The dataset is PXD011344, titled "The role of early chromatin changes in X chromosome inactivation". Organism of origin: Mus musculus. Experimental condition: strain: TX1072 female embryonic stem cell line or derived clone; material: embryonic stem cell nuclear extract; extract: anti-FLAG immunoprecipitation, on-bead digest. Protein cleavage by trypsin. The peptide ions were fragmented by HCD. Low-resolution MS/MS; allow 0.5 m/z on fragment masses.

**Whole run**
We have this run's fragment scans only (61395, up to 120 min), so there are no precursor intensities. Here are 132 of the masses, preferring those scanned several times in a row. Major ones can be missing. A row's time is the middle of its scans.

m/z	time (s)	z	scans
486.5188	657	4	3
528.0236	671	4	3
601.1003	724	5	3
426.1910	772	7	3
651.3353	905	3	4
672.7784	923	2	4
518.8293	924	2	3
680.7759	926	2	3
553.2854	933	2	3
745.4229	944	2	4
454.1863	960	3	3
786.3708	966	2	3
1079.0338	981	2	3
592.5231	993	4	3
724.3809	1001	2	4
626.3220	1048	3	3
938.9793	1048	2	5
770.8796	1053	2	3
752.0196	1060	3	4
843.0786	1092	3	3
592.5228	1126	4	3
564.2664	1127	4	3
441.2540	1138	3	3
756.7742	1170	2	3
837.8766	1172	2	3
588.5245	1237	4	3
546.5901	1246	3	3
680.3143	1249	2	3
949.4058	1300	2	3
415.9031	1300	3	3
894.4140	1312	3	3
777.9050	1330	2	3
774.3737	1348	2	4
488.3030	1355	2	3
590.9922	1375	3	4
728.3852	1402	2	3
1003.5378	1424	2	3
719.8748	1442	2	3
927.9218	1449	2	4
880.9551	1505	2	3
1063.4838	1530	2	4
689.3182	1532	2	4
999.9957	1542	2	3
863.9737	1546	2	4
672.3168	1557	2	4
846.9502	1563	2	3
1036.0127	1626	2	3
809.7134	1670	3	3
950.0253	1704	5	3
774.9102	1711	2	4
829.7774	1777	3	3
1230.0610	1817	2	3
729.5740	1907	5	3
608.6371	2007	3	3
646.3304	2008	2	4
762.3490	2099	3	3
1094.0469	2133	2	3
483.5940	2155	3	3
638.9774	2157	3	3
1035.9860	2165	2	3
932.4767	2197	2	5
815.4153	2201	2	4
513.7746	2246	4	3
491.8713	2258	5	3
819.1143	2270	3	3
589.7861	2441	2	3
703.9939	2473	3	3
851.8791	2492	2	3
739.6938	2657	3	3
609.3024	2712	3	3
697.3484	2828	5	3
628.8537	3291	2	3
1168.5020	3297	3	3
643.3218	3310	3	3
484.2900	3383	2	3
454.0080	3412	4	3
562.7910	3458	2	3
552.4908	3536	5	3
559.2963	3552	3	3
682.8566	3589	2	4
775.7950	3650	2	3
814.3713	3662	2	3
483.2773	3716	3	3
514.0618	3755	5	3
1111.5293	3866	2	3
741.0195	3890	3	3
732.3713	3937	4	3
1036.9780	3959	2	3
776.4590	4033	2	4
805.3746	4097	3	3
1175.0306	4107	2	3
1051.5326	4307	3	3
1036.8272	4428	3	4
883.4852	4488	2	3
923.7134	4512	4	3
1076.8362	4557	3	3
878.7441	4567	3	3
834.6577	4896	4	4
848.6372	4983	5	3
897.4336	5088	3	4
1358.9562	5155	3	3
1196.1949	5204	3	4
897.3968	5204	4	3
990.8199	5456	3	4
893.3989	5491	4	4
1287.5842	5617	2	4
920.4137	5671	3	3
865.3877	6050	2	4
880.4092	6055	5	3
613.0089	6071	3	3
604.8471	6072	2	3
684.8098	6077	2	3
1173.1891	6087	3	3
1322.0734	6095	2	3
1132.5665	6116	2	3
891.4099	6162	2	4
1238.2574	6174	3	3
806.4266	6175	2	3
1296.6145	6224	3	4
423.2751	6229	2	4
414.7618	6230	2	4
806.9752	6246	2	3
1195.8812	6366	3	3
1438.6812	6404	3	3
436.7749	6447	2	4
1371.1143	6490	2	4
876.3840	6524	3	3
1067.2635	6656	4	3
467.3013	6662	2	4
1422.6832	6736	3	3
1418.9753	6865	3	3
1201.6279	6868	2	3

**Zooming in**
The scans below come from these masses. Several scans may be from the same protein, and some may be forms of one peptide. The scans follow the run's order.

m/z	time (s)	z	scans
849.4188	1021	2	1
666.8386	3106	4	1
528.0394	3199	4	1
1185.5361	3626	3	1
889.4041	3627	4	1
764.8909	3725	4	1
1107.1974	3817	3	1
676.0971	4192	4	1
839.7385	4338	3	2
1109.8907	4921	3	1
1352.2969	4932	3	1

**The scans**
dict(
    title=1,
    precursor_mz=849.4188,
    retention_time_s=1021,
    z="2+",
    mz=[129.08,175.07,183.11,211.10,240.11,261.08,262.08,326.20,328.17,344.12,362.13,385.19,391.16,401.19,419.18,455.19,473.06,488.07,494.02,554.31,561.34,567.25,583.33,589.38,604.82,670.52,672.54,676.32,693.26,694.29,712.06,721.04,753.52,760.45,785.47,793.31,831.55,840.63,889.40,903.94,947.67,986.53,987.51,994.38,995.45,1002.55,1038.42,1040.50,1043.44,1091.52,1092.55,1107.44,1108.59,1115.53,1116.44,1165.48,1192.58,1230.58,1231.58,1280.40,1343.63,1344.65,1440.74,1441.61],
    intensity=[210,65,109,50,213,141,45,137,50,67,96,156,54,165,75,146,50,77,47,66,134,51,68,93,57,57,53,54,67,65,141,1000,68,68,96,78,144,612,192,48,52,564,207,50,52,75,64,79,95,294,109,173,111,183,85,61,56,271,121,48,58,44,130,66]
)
Interpreted peaks: 175.07: y1, 240.11: b2-H2O, 391.16: y3, 561.34: y5, 583.33: b5, 712.06: y13-H2O^2, 721.04: y13^2, 760.45: y7, 840.63: p-H2O^2, 889.40: y8, 986.53: y9, 987.51: y9 13C, 1115.53: y10, 1116.44: y10 13C, 1230.58: y11, 1231.58: y11 13C, 1343.63: y12, 1344.65: y12 13C, 1440.74: y13, 1441.61: y13 13C
Proposed sequence: EKPLDEPEAQGLESR, 99%
From: Death-inducer obliterator 1 (Dido1, Q8C9B9)

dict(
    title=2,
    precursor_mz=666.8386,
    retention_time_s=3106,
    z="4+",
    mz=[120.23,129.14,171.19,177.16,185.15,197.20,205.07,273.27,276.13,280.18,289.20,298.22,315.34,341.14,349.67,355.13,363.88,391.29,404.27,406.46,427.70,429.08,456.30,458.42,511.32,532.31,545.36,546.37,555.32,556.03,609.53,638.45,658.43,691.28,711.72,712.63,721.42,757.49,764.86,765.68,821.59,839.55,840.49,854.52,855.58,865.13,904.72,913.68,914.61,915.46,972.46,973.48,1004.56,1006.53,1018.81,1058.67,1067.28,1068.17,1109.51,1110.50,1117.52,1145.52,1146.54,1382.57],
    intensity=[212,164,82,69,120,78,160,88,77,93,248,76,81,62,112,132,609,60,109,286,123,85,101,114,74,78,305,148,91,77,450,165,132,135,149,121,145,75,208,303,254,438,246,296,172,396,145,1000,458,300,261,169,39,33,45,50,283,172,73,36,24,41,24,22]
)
Interpreted peaks: 177.16: a2, 205.07: b2, 276.13: b3, 289.20: y2, 315.34: b6^2, 363.88: b7^2, 404.27: y3 or b4, 458.42: y8^2, 532.31: b5, 555.32: y10^2, 609.53: y17^3, 691.28: y13^2, 711.72: y20^3, 721.42: y6, 764.86: y14^2, 821.59: y15^2, 839.55: b8, 840.49: b8 13C, 865.13: y16^2, 913.68: y17^2, 915.46: y8, 972.46: y9, 973.48: y9 13C, 1006.53: b10-NH3, 1018.81: y19^2, 1067.28: y20^2, 1109.51: y10, 1110.50: y10 13C
Proposed sequence: FGAQKPPIPSLFSGQHGPPPYGDNR, 99%
From: Death-inducer obliterator 1 (Dido1, Q8C9B9)

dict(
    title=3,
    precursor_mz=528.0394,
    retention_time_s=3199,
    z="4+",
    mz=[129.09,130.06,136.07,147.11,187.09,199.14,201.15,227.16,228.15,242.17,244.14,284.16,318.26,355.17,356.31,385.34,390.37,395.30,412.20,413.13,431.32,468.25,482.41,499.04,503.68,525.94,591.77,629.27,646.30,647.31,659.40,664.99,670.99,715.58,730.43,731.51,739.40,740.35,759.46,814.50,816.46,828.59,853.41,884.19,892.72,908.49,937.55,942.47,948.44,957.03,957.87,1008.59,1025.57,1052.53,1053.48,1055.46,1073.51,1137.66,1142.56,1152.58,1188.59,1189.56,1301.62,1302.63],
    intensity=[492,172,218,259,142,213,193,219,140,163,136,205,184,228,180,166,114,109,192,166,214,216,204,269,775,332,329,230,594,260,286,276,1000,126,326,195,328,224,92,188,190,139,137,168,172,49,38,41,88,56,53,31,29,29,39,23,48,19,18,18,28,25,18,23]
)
Interpreted peaks: 129.09: y1-H2O, 147.11: y1, 284.16: y2, 412.20: y3, 629.27: y5-NH3, 646.30: y5, 670.99: y17^3, 715.58: y12^2, 759.46: y6, 816.46: y7, 828.59: y14^2, 892.72: y15^2, 957.03: y16^2, 1055.46: y9-H2O, 1073.51: y9, 1188.59: y10, 1189.56: y10 13C, 1301.62: y11
Proposed sequence: VPEQLLKLDEQGLSFQHK, 99%
From: Signal-induced proliferation-associated 1-like protein 2 (Sipa1l2, Q80TE4)

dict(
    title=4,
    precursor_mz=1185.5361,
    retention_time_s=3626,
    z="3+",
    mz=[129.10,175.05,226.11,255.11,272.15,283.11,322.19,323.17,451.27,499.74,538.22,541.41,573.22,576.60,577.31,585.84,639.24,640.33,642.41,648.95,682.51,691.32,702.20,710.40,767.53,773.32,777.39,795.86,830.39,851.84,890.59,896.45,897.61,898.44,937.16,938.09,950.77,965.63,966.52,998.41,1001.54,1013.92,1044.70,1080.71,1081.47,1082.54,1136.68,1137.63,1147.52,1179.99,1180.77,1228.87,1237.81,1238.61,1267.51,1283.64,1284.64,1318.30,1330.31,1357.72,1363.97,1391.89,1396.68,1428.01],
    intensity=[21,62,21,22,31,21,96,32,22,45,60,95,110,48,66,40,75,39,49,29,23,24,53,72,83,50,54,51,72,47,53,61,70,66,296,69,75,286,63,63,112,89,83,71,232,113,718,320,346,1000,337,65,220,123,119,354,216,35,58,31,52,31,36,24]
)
Interpreted peaks: 175.05: y1, 226.11: y3^2, 255.11: b2-NH3, 272.15: b2, 322.19: y2, 451.27: y3, 499.74: b9^2, 538.22: y4, 541.41: y9^2 or b10-H2O^2, 573.22: b4, 585.84: b11^2, 639.24: y5, 640.33: y5 13C, 642.41: b12^2, 702.20: b5, 710.40: y6, 767.53: y13^2, 773.32: b6, 830.39: b7, 890.59: b18^2, 896.45: y7, 937.16: y17^2, 965.63: y18^2, 998.41: b9, 1044.70: y20^2, 1081.47: y9, 1082.54: y9 13C, 1136.68: y22^2, 1147.52: y33^3, 1237.81: b25^2, 1267.51: y11, 1283.64: b12, 1284.64: b12 13C, 1330.31: b27^2, 1391.89: y28^2, 1396.68: y12
Proposed sequence: DRWDEAGPATALPSSAGPGQGHEADGQWATSEFR, 99%
From: Death-inducer obliterator 1 (Dido1, Q8C9B9)

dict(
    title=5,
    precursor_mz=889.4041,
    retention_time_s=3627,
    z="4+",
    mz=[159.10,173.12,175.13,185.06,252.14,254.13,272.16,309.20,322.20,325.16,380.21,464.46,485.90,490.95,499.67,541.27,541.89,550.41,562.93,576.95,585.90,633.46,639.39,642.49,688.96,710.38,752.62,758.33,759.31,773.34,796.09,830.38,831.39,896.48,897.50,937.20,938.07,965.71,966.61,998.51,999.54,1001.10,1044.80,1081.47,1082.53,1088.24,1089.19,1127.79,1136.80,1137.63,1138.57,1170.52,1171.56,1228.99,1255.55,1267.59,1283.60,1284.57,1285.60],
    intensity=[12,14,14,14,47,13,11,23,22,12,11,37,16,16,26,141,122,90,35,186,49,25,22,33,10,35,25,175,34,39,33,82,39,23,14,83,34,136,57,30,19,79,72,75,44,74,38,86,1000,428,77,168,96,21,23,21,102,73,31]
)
The same neutral mass as scan 4, in a different charge state and at about the same time. Shared peaks include that scan's y2, y5, y6, y7, y11, y17^2, y18^2 and y22^2.
Interpreted peaks: 159.10: imm(W), 175.13: y1, 272.16: b2, 322.20: y2, 499.67: b9^2, 541.27: y9^2 or b10-H2O^2, 550.41: b10^2, 576.95: b11-H2O^2, 585.90: b11^2, 639.39: y5, 642.49: b12^2, 710.38: y6, 773.34: b6, 830.38: b7, 831.39: b7 13C, 896.48: y7, 897.50: y7 13C, 937.20: y17^2, 965.71: y18^2, 998.51: b9, 999.54: b9 13C, 1001.10: y19^2, 1088.24: y21^2, 1127.79: b33^3 or y22-H2O^2, 1136.80: y22^2, 1170.52: b11, 1171.56: b11 13C, 1267.59: y11, 1283.60: b12, 1284.57: b12 13C
Proposed sequence: DRWDEAGPATALPSSAGPGQGHEADGQWATSEFR, 99%
From: Death-inducer obliterator 1 (Dido1, Q8C9B9)

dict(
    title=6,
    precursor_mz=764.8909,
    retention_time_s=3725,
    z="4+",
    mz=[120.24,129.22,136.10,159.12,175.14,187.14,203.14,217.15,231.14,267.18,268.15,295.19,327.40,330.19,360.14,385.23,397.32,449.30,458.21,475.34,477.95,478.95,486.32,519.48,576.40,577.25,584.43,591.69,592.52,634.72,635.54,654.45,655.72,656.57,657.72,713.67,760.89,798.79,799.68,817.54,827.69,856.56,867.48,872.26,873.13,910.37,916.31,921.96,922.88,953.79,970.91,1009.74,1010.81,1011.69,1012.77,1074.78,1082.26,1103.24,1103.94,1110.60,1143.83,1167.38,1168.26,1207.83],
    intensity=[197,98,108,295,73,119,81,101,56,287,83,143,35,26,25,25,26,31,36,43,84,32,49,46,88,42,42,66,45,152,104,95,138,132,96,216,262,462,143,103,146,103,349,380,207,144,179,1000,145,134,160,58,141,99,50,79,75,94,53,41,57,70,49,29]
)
Interpreted peaks: 136.10: imm(Y), 175.14: y1, 267.18: a2, 295.19: b2, 449.30: y8^2, 458.21: b3, 477.95: y9^2, 519.48: b8^2, 576.40: b9^2, 713.67: y13^2, 798.79: y15^2, 867.48: y23^3, 872.26: y16^2, 921.96: y24^3, 953.79: y17^2, 1010.81: y18^2, 1074.78: y19^2, 1207.83: y21^2
Proposed sequence: FFYGKEHQNYFGIDENLGPVAVSIRR, 99%
From: Signal-induced proliferation-associated 1-like protein 2 (Sipa1l2, Q80TE4)

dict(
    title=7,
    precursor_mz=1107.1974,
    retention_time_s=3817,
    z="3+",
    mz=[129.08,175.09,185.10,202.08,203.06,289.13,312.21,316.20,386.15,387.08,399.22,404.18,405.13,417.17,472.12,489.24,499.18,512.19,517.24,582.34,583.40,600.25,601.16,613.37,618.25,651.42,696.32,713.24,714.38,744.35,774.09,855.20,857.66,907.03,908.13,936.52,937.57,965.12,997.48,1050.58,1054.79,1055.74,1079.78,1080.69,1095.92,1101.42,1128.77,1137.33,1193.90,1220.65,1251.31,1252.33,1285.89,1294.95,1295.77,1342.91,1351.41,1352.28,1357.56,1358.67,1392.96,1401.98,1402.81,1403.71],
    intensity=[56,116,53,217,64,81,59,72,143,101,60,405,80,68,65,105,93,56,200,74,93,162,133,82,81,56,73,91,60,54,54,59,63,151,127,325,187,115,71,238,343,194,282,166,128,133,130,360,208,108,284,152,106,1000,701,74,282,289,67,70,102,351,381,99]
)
Interpreted peaks: 175.09: y1, 185.10: b2-NH3, 202.08: b2, 289.13: b3, 312.21: y2, 386.15: b4-H2O, 404.18: b4, 405.13: b4 13C, 489.24: a5, 499.18: b5-H2O, 517.24: b5, 600.25: b6-H2O, 618.25: b6, 696.32: b13^2, 907.03: y17^2, 936.52: y9, 937.57: y9 13C, 1050.58: y10, 1079.78: y20^2, 1137.33: y21^2, 1193.90: y22^2, 1220.65: y12, 1251.31: y23^2, 1294.95: y24^2, 1351.41: y25^2, 1401.98: y26^2
Proposed sequence: SNSDITISDIDTEDVLDQHAVNPNTGAALHR as its M+1 isotope, 45%; alternatively SNSDITISDIDTEDVLDQ(+0.98)HAVNPNTGAALHR, 35%
Either deamidation, or the instrument picked a heavier isotope.
From: Signal-induced proliferation-associated 1-like protein 2 (Sipa1l2, Q80TE4), if the peptide is right

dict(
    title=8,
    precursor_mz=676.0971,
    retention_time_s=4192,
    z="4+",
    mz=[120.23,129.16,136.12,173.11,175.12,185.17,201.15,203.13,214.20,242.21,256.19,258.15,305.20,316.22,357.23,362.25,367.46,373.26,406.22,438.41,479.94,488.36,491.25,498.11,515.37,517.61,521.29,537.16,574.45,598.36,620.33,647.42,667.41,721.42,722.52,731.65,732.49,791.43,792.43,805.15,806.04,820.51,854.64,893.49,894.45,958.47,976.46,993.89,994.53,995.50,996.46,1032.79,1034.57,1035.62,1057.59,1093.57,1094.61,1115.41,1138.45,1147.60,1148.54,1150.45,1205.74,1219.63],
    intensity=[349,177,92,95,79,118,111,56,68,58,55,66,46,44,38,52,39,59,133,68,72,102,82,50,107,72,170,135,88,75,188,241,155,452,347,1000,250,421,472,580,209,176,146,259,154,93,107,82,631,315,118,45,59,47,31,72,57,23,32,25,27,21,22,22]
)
Interpreted peaks: 120.23: imm(F), 129.16: y1-H2O, 136.12: imm(Y), 201.15: y2-NH3, 258.15: b2, 305.20: y3, 406.22: y4, 515.37: b4, 521.29: y5, 537.16: b13^3, 574.45: b9^2, 620.33: y6, 721.42: y7, 731.65: b12^2, 791.43: b6, 792.43: y8, 805.15: b13^2, 854.64: b14^2, 893.49: y9, 894.45: y9 13C, 976.46: y10-H2O, 994.53: y10, 995.50: y10 13C, 1034.57: b8, 1035.62: b8 13C, 1093.57: y11, 1094.61: y11 13C, 1147.60: b9, 1148.54: b20^2
Proposed sequence: TRQEYLKDLAENFVTTATVDTSAK, 99%
From: Signal-induced proliferation-associated 1-like protein 2 (Sipa1l2, Q80TE4)

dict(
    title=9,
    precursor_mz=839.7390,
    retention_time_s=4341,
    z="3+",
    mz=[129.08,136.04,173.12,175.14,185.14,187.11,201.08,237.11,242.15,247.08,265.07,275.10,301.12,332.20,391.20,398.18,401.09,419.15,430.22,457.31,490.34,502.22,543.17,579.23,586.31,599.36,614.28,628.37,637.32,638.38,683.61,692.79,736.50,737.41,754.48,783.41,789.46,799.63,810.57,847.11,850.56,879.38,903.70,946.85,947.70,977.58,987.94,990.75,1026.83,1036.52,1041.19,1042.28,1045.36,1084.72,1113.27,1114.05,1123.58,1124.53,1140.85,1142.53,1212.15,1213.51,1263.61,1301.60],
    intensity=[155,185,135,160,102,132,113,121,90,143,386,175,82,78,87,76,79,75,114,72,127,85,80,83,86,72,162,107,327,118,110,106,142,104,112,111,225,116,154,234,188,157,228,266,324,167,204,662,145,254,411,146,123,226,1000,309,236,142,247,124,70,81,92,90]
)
Interpreted peaks: 136.04: imm(Y), 175.14: y1, 265.07: a2, 275.10: b2-H2O, 332.20: b3-H2O, 490.34: y4, 637.32: y5, 638.38: y5 13C, 736.50: y6, 789.46: y14^2, 847.11: y15^2, 850.56: y7, 903.70: y16^2, 990.75: y18^2, 1036.52: y9, 1041.19: y19^2, 1084.72: y20^2, 1113.27: y21^2, 1123.58: y10, 1124.53: y10 13C, 1263.61: b12-H2O
Proposed sequence: EYGSTSSIDRQGLSGENVFAMLR, 99%
From: Signal-induced proliferation-associated 1-like protein 2 (Sipa1l2, Q80TE4)

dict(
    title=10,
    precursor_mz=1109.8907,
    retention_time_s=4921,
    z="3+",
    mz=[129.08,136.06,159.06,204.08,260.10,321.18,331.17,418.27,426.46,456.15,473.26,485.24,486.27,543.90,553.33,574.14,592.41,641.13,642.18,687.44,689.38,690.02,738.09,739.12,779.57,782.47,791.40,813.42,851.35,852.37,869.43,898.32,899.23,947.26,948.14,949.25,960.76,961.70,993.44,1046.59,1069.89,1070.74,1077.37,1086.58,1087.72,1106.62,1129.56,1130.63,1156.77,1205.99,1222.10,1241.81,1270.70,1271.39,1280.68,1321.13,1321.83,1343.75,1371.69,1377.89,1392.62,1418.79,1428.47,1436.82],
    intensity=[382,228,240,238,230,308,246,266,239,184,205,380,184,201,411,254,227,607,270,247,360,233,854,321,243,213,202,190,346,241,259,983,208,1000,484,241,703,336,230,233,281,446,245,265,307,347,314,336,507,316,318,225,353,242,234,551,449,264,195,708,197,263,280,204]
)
Interpreted peaks: 129.08: y1-H2O, 136.06: imm(Y), 260.10: y2, 456.15: y4, 543.90: y10^2, 553.33: y5, 574.14: b5 or b11^2, 592.41: y11^2, 641.13: y12^2, 687.44: b6, 689.38: y13^2, 738.09: y14^2, 779.57: y7, 898.32: y17^2 or y18-H3PO4^2, 947.26: y18^2, 1077.37: p-H3PO4^3, 1086.58: y10, 1280.68: y12, 1321.13: y26^2, 1377.89: y13 or y27^2, 1436.82: b28^2
Proposed sequence: YSVHSIDTAATSTTPPGS(+79.97)PPPPPPLPEPPVLK, 75%
From: Death-inducer obliterator 1 (Dido1, Q8C9B9), if the peptide is right

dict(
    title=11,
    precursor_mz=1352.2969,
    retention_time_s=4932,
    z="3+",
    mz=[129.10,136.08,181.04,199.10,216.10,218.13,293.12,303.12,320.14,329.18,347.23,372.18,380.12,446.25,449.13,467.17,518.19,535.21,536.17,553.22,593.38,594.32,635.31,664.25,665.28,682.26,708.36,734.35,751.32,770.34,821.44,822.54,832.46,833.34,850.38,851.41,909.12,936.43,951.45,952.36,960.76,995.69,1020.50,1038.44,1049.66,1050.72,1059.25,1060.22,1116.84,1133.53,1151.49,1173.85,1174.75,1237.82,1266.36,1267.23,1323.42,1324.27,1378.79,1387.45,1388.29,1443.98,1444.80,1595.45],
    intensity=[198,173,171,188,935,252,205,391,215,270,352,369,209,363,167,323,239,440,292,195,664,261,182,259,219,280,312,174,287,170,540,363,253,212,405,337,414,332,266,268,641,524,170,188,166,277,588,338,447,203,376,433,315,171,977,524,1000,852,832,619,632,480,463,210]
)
Interpreted peaks: 129.10: y1-H2O, 136.08: imm(Y), 199.10: b2-NH3, 216.10: b2, 218.13: y2, 303.12: b3, 329.18: y3-H2O, 347.23: y3, 372.18: b4-H2O, 446.25: y4, 535.21: b5-H2O, 553.22: b5, 593.38: y5, 594.32: y5 13C, 664.25: b6-H2O, 682.26: b6, 708.36: y6, 751.32: b7-H2O, 821.44: y7, 822.54: y7 13C, 850.38: b8-H2O, 909.12: y15^2, 936.43: y8, 951.45: b9-H2O, 952.36: b9-NH3, 1038.44: b10-H2O, 1049.66: y9, 1059.25: y18^2, 1116.84: y19^2, 1151.49: b11-H2O, 1173.85: y20^2, 1237.82: y21^2, 1266.36: y22^2, 1323.42: y23^2 or y35^3, 1387.45: y24^2, 1443.98: y25^2
Proposed sequence: SQSSYESVTSIIQNGQNDQGDRQPEEQLDLDFVEAK, 99%
From: Signal-induced proliferation-associated 1-like protein 2 (Sipa1l2, Q80TE4)

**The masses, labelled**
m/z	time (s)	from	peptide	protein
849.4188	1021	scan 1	EKPLDEPEAQGLESR	Dido1
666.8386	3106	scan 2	FGAQKPPIPSLFSGQHGPPPYGDNR	Dido1
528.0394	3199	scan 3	VPEQLLKLDEQGLSFQHK	Sipa1l2
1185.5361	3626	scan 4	DRWDEAGPATALPSSAGPGQGHEADGQWATSEFR	Dido1
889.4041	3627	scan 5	DRWDEAGPATALPSSAGPGQGHEADGQWATSEFR	Dido1
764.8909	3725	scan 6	FFYGKEHQNYFGIDENLGPVAVSIRR	Sipa1l2
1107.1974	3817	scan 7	SNSDITISDIDTEDVLDQHAVNPNTGAALHR as its M+1 isotope (only a guess)	Sipa1l2, if the peptide is right
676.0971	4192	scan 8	TRQEYLKDLAENFVTTATVDTSAK	Sipa1l2
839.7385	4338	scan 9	EYGSTSSIDRQGLSGENVFAMLR	Sipa1l2
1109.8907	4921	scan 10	YSVHSIDTAATSTTPPGS(+79.97)PPPPPPLPEPPVLK (uncertain)	Dido1, if the peptide is right
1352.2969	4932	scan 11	SQSSYESVTSIIQNGQNDQGDRQPEEQLDLDFVEAK	Sipa1l2

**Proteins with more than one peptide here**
- Scans 1, 2, 4 and 5: 3 peptides of Death-inducer obliterator 1 (Dido1, Q8C9B9). These scans cover residues 1813-1837, 2050-2083 and 2109-2123 of its 2256 residues. Scan 10 may belong here too.
- Scans 3, 6, 8, 9 and 11: 5 peptides of Signal-induced proliferation-associated 1-like protein 2 (Sipa1l2, Q80TE4). These scans cover residues 104-139, 192-214, 491-516, 592-609 and 805-828 of its 1722 residues. Scan 7 may belong here too.